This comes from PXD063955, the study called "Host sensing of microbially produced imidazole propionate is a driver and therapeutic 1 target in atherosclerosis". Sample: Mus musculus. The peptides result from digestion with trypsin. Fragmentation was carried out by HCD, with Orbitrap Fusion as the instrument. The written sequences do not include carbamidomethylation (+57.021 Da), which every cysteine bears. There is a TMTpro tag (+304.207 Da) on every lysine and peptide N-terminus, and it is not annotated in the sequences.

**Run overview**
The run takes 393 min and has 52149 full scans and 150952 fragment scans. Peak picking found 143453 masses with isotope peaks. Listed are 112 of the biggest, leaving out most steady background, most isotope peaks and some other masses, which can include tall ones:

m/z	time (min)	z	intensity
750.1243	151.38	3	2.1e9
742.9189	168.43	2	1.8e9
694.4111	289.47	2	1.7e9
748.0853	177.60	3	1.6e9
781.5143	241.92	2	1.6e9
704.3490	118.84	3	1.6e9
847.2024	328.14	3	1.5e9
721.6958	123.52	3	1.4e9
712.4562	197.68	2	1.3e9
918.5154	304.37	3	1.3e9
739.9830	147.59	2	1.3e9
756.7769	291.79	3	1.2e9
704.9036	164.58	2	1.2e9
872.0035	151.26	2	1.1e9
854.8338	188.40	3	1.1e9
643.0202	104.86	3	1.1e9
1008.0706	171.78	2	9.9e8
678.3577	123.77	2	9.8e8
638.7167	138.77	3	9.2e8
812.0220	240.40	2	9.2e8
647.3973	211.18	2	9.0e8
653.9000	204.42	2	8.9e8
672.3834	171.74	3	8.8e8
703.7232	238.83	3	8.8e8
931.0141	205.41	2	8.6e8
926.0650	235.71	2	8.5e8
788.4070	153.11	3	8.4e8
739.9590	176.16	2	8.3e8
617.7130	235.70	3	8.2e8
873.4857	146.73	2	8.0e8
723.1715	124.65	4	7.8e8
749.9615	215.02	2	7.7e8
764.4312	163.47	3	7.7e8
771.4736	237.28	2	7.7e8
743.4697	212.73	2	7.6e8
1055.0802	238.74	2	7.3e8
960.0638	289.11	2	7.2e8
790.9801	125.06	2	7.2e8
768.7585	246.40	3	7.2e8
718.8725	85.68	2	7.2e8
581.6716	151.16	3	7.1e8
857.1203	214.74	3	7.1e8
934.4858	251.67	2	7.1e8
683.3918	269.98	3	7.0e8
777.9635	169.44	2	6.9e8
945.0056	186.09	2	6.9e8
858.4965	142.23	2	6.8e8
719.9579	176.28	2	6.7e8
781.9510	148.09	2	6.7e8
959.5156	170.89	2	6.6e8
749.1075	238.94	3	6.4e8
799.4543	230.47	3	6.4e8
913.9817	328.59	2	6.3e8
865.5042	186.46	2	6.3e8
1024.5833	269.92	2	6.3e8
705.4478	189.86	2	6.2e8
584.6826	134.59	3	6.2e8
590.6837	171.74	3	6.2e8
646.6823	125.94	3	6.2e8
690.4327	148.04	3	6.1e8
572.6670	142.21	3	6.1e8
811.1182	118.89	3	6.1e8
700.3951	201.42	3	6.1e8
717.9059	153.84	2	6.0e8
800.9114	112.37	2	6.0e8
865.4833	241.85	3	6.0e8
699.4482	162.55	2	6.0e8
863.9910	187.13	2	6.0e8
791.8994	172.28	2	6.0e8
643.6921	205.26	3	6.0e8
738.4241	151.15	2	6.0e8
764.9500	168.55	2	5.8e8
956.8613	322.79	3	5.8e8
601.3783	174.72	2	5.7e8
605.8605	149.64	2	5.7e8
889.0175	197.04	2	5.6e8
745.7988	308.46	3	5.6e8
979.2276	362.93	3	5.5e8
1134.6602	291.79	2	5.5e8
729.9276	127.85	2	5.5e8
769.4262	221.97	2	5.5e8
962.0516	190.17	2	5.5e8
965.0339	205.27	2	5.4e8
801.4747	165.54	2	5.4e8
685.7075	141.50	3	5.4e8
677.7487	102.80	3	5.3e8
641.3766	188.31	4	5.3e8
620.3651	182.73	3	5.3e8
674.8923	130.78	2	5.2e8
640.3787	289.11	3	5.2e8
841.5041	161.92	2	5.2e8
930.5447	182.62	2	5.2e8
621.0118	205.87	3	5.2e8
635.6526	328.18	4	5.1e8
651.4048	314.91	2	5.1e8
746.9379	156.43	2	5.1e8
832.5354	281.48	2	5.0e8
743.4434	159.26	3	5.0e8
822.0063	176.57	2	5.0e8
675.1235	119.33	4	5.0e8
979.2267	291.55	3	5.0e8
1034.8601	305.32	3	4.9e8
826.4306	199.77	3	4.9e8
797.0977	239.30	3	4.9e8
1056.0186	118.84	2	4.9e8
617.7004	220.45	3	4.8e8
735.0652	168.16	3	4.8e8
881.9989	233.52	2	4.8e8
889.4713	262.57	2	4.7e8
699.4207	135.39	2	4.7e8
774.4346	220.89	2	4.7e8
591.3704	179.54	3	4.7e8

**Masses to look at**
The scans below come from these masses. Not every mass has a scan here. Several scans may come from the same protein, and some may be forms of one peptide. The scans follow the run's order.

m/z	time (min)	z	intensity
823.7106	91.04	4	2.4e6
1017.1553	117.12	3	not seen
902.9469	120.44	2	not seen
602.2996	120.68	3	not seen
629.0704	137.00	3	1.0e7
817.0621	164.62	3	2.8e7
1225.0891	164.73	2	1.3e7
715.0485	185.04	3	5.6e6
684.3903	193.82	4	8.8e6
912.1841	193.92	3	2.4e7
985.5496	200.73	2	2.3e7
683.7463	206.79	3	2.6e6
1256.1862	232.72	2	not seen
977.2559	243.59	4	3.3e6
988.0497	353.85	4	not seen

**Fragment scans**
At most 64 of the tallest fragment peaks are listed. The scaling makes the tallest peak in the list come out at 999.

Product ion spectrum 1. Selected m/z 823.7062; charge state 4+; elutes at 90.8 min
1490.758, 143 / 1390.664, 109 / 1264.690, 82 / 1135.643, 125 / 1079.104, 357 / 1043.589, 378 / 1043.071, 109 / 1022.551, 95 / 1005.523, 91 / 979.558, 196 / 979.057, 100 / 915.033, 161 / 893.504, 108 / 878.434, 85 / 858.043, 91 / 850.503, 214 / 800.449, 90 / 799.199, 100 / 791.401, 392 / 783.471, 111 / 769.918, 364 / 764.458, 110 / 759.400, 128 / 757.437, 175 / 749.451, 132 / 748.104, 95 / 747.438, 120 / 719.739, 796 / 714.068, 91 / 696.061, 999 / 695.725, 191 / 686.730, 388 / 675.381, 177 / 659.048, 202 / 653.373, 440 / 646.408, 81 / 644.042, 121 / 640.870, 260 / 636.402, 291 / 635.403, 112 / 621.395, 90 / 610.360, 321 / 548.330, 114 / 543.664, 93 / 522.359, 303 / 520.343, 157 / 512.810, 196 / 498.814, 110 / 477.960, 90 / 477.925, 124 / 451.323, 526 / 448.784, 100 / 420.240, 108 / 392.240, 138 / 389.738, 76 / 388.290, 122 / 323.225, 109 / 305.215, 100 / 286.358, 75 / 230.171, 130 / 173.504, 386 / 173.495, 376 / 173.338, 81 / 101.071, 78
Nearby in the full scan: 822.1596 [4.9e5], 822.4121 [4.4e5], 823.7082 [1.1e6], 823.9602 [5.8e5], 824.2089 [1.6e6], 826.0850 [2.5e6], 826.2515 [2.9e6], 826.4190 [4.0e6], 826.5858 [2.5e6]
Fragment ions: b10+++ at 696.061, b11+++ at 719.739, y1+ at 451.323, b9+++ at 653.373, b10++ at 1043.589, b11++ at 1079.104, b8+++ at 610.360, y2+ at 522.359, y3+ at 636.402, b9++ at 979.558, b12+++ at 757.437, b8++ at 915.033, y7+ at 1135.643, y4-NH3+ at 747.438, y4+ at 764.458, y5+ at 893.504, cleaved tag at 305.215, y6+ at 1022.551, b6+++ at 543.664, y6-NH3+ at 1005.523, b13+++ at 800.449, b14++ at 1264.690, immonium Q at 101.071
Sequences that fit:
1. KKEENSAEEQALEEQNAK, probability 90%
Source protein: Something about silencing protein 10 (Utp3, Q9JI13)

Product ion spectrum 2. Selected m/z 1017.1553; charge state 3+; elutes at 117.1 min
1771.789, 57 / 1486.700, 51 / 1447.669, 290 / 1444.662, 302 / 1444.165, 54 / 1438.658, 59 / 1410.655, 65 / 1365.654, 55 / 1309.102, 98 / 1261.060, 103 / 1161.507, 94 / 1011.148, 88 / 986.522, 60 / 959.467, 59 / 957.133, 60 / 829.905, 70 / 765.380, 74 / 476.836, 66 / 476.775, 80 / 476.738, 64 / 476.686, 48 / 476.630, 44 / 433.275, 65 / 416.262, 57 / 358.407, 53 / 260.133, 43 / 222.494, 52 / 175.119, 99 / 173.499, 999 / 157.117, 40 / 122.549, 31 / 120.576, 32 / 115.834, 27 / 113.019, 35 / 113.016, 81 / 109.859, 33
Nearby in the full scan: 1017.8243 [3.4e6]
Fragment ions: b18++ at 1261.060, y1+ at 175.119, y21++ at 1309.102, b16++ at 1161.507, precursor-H2O+++ at 1011.148, y12++ at 765.380, y13++ at 829.905, b1+ at 433.275, y8+ at 986.522, y3+ at 416.262, b20-NH3++ at 1365.654
Sequences that fit:
1. QSQQEVEEEEREEEEEAQIIQR, probability 90%
Source protein: Something about silencing protein 10 (Utp3, Q9JI13)

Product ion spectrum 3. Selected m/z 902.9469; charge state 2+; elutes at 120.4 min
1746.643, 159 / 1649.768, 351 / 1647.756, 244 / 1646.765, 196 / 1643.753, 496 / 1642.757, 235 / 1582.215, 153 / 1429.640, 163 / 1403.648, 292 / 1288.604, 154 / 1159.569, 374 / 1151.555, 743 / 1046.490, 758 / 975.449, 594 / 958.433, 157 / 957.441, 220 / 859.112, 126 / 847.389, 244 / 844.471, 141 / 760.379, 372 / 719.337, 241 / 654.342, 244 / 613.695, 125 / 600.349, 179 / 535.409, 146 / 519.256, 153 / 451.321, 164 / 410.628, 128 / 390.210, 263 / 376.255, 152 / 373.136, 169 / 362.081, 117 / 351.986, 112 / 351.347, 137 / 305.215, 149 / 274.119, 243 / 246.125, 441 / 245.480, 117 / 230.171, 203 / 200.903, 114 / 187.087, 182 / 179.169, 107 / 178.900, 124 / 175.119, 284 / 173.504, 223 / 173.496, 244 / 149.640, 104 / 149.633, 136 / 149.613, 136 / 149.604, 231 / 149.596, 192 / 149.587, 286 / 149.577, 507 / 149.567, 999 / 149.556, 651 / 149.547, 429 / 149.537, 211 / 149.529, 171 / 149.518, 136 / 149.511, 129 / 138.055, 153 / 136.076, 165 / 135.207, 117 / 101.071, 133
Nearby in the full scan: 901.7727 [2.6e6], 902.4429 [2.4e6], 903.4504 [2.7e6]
Fragment ions: y10+ at 1151.555, y7+ at 760.379, y1+ at 175.119, b3+ at 654.342, y6+ at 600.349, immonium Y at 136.076, y12+ at 1429.640, b1+ at 376.255, cleaved tag at 305.215
Sequences that fit:
1. AYDYVECPVTGAR, probability 90%
Source protein: Holocytochrome c-type synthase (Hccs, P53702)

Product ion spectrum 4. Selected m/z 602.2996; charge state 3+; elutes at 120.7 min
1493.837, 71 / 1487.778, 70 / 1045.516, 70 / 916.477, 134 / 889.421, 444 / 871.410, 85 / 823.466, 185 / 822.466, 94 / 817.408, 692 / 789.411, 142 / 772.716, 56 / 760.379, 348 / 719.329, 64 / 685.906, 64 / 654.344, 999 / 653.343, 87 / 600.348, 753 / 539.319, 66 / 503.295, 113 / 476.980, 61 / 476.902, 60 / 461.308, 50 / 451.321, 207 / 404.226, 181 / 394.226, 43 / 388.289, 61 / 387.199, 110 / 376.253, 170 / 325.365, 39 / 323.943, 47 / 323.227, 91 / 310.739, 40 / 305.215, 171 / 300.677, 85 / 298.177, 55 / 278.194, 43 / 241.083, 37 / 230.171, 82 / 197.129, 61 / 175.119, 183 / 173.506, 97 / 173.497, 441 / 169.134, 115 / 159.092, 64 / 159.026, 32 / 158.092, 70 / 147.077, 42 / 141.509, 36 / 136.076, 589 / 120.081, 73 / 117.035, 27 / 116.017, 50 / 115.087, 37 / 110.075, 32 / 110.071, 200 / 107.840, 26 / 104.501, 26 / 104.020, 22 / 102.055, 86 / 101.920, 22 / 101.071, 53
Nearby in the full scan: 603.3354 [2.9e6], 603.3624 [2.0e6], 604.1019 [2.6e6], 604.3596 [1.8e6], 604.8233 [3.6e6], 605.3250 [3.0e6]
The same neutral mass as scan 3, at another charge and at about the same time. The peaks in common include that scan's b1+, b3+, y1+, y6+ and y7+.
Fragment ions: b3+ at 654.344, y6+ at 600.348, b4+ at 817.408, immonium Y at 136.076, y8+ at 889.421, y7+ at 760.379, y1+ at 175.119, y4+ at 404.226, cleaved tag at 305.215, b1+ at 376.253, a4+ at 789.411, b5+ at 916.477, int. PV-CO at 169.134, y5+ at 503.295, y4-NH3+ at 387.199, immonium E at 102.055, y8-H2O+ at 871.410, y6++ at 300.677, b6+ at 1045.516, y1-NH3+ at 158.092, b2+ at 539.319, int. PV at 197.129, int. PVT at 298.177
Sequences that fit:
1. AYDYVECPVTGAR, probability 99%
Source protein: Holocytochrome c-type synthase (Hccs, P53702)

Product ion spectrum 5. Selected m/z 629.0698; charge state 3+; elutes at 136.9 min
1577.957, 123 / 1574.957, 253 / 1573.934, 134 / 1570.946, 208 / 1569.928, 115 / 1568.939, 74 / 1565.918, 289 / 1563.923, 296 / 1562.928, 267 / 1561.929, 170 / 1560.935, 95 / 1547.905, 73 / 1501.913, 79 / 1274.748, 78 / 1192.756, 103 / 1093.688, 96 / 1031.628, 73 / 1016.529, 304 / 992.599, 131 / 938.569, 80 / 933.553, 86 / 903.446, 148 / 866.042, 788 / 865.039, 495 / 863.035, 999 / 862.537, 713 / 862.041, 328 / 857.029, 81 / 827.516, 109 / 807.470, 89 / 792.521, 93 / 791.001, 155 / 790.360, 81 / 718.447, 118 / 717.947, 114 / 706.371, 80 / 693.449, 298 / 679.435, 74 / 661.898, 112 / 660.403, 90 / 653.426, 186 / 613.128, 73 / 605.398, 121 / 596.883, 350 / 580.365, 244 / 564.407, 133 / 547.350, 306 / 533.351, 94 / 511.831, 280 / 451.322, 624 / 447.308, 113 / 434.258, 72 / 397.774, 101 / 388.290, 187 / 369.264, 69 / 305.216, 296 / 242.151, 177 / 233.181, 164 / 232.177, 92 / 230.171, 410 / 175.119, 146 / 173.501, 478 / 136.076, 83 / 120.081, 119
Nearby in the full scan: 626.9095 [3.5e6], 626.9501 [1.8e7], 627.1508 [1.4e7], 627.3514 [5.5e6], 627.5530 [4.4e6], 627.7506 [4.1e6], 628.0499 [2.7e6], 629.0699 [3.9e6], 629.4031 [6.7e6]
Fragment ions: y1+ at 451.322, b6++ at 596.883, b5++ at 547.350, y3+ at 693.449, cleaved tag at 305.216, b4++ at 511.831, y2+ at 580.365, b7++ at 653.426, y6+ at 992.599, b8++ isotope at 718.447, b8++ at 717.947, b3++ at 447.308, b6+ at 1192.756, b2++ at 397.774, b5+ at 1093.688, y4+ at 792.521
Sequences that fit:
1. GKVEAVLEK, probability 99%
Source protein: Bifunctional polynucleotide phosphatase/kinase (Pnkp, Q9JLV6)

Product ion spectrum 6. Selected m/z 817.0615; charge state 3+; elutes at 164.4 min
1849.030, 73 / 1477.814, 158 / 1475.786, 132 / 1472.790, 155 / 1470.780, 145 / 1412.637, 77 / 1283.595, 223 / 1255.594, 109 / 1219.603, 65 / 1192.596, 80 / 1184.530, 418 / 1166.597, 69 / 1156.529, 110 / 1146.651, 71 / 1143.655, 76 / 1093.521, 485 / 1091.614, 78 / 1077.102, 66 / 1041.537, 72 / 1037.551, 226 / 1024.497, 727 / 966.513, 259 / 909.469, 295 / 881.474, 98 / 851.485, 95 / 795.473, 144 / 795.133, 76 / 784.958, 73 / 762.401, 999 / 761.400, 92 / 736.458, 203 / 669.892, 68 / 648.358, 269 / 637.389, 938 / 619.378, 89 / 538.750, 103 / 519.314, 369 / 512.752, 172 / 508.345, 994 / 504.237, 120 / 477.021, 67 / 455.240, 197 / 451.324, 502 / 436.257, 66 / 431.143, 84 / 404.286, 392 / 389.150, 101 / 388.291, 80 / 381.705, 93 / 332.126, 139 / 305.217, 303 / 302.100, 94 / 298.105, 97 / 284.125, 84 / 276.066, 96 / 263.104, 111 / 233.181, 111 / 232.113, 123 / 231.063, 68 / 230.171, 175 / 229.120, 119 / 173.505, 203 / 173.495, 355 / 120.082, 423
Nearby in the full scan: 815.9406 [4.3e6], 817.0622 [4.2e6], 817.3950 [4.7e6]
Fragment ions: b4+ at 762.401, y2+ at 508.345, y3+ at 637.389, b6+ at 1024.497, y1+ at 451.324, immonium F at 120.082, b7+ at 1184.530, b1+ at 404.286, b2+ at 519.314, cleaved tag at 305.217, b5+ at 909.469, b3+ at 648.358, y6+ at 966.513, y7+ at 1037.551, b8+ at 1283.595, y4+ at 736.458, int. VE at 229.120, int. FD at 263.104, a7+ at 1156.529, int. CVE at 389.150, a5+ at 881.474, int. DC at 276.066, y5+ at 851.485, int. ADD at 302.100, y3-H2O+ at 619.378, int. EADD at 431.143, b9+ at 1412.637, y8+ at 1166.597, int. DD at 231.063
Sequences that fit:
1. VDENFDCVEADDVEGK, probability 99%
Source protein: Histone acetyltransferase type B catalytic subunit (Hat1, Q8BY71)

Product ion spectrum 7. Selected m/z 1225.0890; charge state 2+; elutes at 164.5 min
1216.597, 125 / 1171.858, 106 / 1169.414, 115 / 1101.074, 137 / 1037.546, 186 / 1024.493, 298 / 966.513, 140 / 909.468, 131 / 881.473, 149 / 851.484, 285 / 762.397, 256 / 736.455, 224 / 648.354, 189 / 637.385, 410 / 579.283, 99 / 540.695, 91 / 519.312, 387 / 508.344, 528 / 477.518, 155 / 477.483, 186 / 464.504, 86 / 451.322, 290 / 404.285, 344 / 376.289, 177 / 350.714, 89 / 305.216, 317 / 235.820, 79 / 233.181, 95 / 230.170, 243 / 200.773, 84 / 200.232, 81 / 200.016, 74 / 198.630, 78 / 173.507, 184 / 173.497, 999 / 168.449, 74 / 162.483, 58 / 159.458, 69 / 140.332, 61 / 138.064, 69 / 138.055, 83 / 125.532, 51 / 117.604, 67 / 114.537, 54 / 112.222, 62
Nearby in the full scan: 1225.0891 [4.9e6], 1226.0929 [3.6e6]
The same neutral mass as scan 6, in a different charge state and at about the same time. Recurring here: that scan's b6+, y1+, y2+, y3+, y4+, y5+, y6+ and y7+.
Fragment ions: y2+ at 508.344, y3+ at 637.385, b2+ at 519.312, b1+ at 404.285, cleaved tag at 305.216, b6+ at 1024.493, y1+ at 451.322, y5+ at 851.484, b4+ at 762.397, y4+ at 736.455, b3+ at 648.354, y7+ at 1037.546, a1+ at 376.289, a5+ at 881.473, y6+ at 966.513, b5+ at 909.468
Sequences that fit:
1. VDENFDCVEADDVEGK, probability 99%
Source protein: Histone acetyltransferase type B catalytic subunit (Hat1, Q8BY71)

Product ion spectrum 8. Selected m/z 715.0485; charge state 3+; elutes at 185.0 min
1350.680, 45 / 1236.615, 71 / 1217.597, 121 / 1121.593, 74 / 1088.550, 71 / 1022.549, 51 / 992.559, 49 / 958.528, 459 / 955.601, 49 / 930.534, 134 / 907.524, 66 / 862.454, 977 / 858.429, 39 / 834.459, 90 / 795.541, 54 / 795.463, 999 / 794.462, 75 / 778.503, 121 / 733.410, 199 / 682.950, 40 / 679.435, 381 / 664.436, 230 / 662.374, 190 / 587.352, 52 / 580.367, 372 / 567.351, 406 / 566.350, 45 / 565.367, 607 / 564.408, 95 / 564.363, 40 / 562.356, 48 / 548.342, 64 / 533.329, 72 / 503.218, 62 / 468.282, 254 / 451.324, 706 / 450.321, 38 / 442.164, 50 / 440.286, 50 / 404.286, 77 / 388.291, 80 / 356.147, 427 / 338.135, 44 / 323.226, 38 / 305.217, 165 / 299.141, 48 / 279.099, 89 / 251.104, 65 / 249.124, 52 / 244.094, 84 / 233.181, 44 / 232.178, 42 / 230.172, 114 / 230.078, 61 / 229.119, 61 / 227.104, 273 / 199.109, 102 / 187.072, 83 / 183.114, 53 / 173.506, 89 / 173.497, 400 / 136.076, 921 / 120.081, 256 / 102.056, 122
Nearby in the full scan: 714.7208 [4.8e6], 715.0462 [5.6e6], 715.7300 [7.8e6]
Fragment ions: b4+ at 795.463, immonium Y at 136.076, y1+ at 451.324, y2+ at 565.367, b5+ at 958.528, b2+ at 567.351, b1+ at 468.282, y3+ at 664.436, cleaved tag at 305.217, a5+ at 930.534, immonium E at 102.056, int. DY at 279.099, int. GGE at 244.094, int. GE at 187.072, b6+ at 1121.593, b7+ at 1236.615, y6+ at 907.524, int. DY-CO at 251.104, y2-NH3+ at 548.342, int. ID at 229.119, int. DGG at 230.078, y7+ at 1022.549, a1+ at 440.286, int. DYY at 442.164
Sequences that fit:
1. YVIDYYDGGEVNK, probability 99%
Source protein: Holocytochrome c-type synthase (Hccs, P53702)
Apparently also in the isolation window: VEEAEPEEFVVEK/3 at m/z 714.72, with b2+ at 533.329, y2+ at 580.367, b3+ at 662.374, y3+ at 679.435, b4+ at 733.410, y4+ at 778.503, b5+ at 862.454, b7+ at 1088.550, b8+ at 1217.597

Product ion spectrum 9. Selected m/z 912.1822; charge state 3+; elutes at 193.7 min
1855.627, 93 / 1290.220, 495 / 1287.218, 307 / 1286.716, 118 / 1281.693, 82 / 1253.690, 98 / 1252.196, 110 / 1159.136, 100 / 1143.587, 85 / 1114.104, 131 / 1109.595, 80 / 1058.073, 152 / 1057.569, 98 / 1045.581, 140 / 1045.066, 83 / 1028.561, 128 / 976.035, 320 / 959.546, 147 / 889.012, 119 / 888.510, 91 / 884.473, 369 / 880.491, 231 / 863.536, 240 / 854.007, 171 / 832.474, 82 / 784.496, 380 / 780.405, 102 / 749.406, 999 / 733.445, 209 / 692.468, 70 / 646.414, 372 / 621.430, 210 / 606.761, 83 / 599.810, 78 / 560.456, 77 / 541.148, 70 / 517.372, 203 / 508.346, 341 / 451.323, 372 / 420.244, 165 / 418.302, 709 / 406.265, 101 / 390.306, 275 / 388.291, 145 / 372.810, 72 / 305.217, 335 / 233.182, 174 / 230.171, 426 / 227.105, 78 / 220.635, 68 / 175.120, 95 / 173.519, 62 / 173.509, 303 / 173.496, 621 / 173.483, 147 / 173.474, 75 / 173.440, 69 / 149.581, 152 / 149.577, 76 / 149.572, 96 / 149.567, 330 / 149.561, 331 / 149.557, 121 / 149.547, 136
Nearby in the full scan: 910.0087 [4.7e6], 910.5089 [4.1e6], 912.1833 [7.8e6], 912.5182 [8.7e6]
Fragment ions: b1+ at 418.302, y4+ at 784.496, y1+ at 451.323, b3+ at 646.414, y2+ at 508.346, cleaved tag at 305.217, b12++ at 976.035, a1+ at 390.306, y3+ at 621.430, b4+ at 733.445, b2+ at 517.372, b10++ at 854.007, b13++ isotope at 1058.073, b6+ at 959.546, b14++ at 1114.104, y6+ at 1028.561, y10++ isotope at 889.012, y15++ at 1159.136, b13++ at 1057.569, y10++ at 888.510, y7+ at 1143.587, y13++ at 1045.066, y14++ at 1109.595
Sequences that fit:
1. IVESPELSKDEDYLGK, probability 99%
Source protein: a variant or close relative of SEC23-interacting protein (Sec23ip, Q6NZC7)

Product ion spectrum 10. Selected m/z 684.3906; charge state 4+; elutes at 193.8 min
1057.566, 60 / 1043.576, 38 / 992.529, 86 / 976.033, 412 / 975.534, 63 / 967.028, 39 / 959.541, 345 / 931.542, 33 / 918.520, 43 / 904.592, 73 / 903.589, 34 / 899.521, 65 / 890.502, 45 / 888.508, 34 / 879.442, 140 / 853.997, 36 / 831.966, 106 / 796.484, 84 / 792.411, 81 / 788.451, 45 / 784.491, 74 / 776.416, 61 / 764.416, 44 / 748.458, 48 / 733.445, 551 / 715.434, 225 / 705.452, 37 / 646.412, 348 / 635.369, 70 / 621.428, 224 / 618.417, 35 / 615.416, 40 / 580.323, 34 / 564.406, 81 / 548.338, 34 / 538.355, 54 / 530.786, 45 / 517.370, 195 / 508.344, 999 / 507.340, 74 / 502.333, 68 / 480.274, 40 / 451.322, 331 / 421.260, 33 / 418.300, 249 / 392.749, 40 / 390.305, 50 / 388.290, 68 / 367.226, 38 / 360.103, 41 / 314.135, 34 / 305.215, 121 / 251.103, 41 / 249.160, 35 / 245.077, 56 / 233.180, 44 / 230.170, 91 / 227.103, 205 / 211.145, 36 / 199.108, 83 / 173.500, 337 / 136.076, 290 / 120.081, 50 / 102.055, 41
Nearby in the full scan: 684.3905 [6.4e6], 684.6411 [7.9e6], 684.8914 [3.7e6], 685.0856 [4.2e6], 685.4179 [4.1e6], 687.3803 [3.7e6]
Same neutral mass as scan 9, in a different charge state and at about the same time. The peaks in common include that scan's b10++, b12++, b13++, y1+, y2+, y3+, y4+ and y10++.
Fragment ions: y2+ at 508.344, b4+ at 733.445, b12++ at 976.033, b3+ at 646.412, b6+ at 959.541, y1+ at 451.322, immonium Y at 136.076, b1+ at 418.300, b4-H2O+ at 715.434, y3+ at 621.428, int. PE at 227.103, b2+ at 517.370, cleaved tag at 305.215, y9++ at 831.966, b9++ at 796.484, int. PE-CO at 199.108, int. KDED at 792.411, y4+ at 784.491, int. SKD at 635.369, y5+ at 899.521, b13++ at 1057.566, int. DE at 245.077, a1+ at 390.305, int. LSKD at 748.458, y8++ at 788.451, int. SKDE at 764.416, b11++ at 918.520, int. DED at 360.103, immonium E at 102.055, y4++ at 392.749, b12-H2O++ at 967.028, a4+ at 705.452, b10++ at 853.997, a3+ at 618.417, int. KD at 548.338, int. ESP at 314.135, y10++ at 888.508, a6+ at 931.542
Sequences that fit:
1. IVESPELSKDEDYLGK, probability 99%
Source protein: a variant or close relative of SEC23-interacting protein (Sec23ip, Q6NZC7)

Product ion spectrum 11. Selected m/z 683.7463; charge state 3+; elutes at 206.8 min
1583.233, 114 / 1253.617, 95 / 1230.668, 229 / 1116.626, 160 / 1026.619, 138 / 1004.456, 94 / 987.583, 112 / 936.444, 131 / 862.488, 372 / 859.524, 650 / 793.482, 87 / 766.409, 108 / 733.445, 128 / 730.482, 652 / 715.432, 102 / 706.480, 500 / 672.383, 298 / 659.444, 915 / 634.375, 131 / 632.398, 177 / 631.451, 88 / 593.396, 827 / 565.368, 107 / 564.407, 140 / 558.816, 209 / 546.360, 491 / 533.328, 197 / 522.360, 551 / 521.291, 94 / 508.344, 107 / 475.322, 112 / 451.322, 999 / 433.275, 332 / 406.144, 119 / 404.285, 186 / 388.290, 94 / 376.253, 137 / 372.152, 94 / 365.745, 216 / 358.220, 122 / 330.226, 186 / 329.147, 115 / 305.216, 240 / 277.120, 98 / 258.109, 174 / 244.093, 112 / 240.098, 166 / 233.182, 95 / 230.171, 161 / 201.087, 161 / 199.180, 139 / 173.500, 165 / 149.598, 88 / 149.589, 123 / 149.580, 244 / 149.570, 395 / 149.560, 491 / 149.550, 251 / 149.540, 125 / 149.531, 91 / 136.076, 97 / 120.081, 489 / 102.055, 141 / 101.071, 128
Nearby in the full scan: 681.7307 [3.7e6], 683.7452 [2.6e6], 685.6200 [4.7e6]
Fragment ions: y1+ at 451.322, b3+ at 659.444, y3+ at 593.396, b4+ at 730.482, b5+ at 859.524, y2+ at 522.360, y4+ at 706.480, b2+ at 546.360, b1+ at 433.275, cleaved tag at 305.216, b8+ at 1230.668, int. EQ at 258.109, int. EQ-H2O at 240.098, int. AE at 201.087, b7+ at 1116.626, immonium E at 102.055, immonium Q at 101.071, int. AEQ at 329.147, int. EN at 244.093, b6+ at 987.583, int. QEN at 372.152, a3+ at 631.451
Sequences that fit:
1. QLLAEQENIIAAK, probability 99%
Source protein: Guanylate-binding protein 2 (Gbp2, Q9Z0E6)

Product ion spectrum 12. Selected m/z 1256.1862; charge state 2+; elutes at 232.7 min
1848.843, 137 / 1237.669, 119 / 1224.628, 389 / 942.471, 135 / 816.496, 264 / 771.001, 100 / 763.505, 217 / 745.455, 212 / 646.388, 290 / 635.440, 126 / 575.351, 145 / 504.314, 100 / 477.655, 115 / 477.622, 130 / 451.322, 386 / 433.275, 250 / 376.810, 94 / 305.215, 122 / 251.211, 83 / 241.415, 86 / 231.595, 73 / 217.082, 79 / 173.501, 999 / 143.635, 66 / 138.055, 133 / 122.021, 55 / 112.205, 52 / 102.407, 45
Fragment ions: y1+ at 451.322, b4+ at 646.388, b6+ at 816.496, b1+ at 433.275, y5+ at 763.505, b5+ at 745.455, b3+ at 575.351, y3+ at 635.440, cleaved tag at 305.215, y9+ at 1237.669, b2+ at 504.314, int. TD at 217.082
Sequences that fit:
1. QAAAVALTDEPDFDGAALK, probability 99%
Source protein: Something about silencing protein 10 (Utp3, Q9JI13)

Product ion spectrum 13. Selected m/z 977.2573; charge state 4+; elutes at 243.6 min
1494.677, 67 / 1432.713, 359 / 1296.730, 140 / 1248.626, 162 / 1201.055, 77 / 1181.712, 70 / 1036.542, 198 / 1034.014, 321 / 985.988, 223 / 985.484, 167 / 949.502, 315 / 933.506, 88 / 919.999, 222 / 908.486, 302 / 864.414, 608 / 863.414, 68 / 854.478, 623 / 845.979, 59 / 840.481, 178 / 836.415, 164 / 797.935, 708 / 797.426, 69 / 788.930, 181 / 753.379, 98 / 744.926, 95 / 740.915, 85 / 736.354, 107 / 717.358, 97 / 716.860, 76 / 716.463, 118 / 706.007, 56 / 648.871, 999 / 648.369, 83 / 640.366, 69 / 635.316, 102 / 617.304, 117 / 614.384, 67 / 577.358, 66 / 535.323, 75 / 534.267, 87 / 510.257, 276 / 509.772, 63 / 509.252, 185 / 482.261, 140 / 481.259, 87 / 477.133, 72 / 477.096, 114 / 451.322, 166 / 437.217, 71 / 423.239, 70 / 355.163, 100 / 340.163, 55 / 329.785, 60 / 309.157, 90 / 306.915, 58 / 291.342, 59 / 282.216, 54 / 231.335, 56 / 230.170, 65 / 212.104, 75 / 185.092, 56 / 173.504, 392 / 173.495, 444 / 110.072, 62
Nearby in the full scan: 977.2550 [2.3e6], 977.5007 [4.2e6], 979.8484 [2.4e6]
Fragment ions: b6++ at 648.871, b9++ at 797.935, b10++ at 854.478, y13+ at 1432.713, y19++ at 1034.014, y8+ at 908.486, y18++ isotope at 985.988, b11++ at 919.999, y9+ at 1036.542, b9-H2O++ at 788.930, y18++ at 985.484, y11+ at 1248.626, b6+ at 1296.730, int. PPPNQT at 635.316, y13++ isotope at 717.358, int. PPN at 309.157, int. PPPNQ at 534.267, b8++ at 740.915, y13++ at 716.860, int. PN at 212.104, int. PPNQ at 437.217, b5+ at 1181.712, y9-H2O++ at 509.772, int. PS at 185.092, int. PNQ at 340.163
Sequences that fit:
1. DKESLDPSNLMPPPNQTPSPDQPFTLSTSR isolated at M+1, probability 90%
Source protein: Holocytochrome c-type synthase (Hccs, P53702)

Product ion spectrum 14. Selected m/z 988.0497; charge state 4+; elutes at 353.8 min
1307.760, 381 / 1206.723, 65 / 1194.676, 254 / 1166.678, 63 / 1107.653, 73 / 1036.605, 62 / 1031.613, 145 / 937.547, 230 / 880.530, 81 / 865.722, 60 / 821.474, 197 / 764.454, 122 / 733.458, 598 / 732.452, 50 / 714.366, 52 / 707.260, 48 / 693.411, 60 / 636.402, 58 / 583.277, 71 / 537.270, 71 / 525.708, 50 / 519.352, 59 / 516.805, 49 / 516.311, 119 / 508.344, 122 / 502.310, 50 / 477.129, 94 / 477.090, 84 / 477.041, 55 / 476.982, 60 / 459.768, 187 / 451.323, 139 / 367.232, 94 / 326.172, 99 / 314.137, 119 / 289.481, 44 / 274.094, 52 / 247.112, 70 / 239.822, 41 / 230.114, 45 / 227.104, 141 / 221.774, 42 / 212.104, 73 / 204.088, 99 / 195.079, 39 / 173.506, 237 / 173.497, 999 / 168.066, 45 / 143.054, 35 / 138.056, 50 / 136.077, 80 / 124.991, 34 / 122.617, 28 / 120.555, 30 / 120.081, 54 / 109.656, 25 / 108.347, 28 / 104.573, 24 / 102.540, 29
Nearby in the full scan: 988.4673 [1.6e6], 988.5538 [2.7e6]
Fragment ions: y5+ at 733.458, b10+ at 1307.760, b9+ at 1194.676, y7+ at 937.547, b6+ at 821.474, b8+ at 1031.613, int. PE at 227.104, y1+ at 451.323, b5+ at 764.454, y2+ at 508.344, int. PES at 314.137, int. PEV at 326.172, y5++ at 367.232, y6+ at 880.530, immonium Y at 136.077, y9+ at 1107.653, int. PN at 212.104, int. PNPEV at 537.270, y10+ at 1206.723, a9+ at 1166.678, b4+ at 693.411, b2+ at 519.352, y4+ at 636.402, immonium F at 120.081
Sequences that fit:
1. TISSAGPLYLPESSSLLSPNPEVVVAVGFPGAGK, probability 90%
Source protein: Bifunctional polynucleotide phosphatase/kinase (Pnkp, Q9JLV6)

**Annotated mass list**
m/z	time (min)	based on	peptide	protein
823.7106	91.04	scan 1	KKEENSAEEQALEEQNAK	Utp3
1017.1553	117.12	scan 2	QSQQEVEEEEREEEEEAQIIQR	Utp3
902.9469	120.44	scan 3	AYDYVECPVTGAR	Hccs
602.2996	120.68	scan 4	AYDYVECPVTGAR	Hccs
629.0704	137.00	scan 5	GKVEAVLEK	Pnkp
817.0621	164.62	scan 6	VDENFDCVEADDVEGK	Hat1
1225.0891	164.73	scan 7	VDENFDCVEADDVEGK	Hat1
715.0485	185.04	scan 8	YVIDYYDGGEVNK	Hccs
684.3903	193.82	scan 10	IVESPELSKDEDYLGK	a variant or close relative of Sec23ip
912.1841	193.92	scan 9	IVESPELSKDEDYLGK	a variant or close relative of Sec23ip
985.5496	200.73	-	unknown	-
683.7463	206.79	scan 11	QLLAEQENIIAAK	Gbp2
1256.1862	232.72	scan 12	QAAAVALTDEPDFDGAALK	Utp3
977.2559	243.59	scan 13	DKESLDPSNLMPPPNQTPSPDQPFTLSTSR isolated at M+1	Hccs
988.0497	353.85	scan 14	TISSAGPLYLPESSSLLSPNPEVVVAVGFPGAGK	Pnkp

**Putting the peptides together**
- Scans 1, 2 and 12: 3 peptides of Something about silencing protein 10 (Utp3, Q9JI13). These scans cover residues 145-166, 349-367 and 381-398 of its 469 residues.
- Scans 3, 4, 8 and 13: 3 peptides of Holocytochrome c-type synthase (Hccs, P53702). These scans cover residues 64-76, 79-108 and 228-240 of its 272 residues.
- Scans 5 and 14: 2 peptides of Bifunctional polynucleotide phosphatase/kinase (Pnkp, Q9JLV6). These scans cover residues 233-241 and 344-377 of its 522 residues.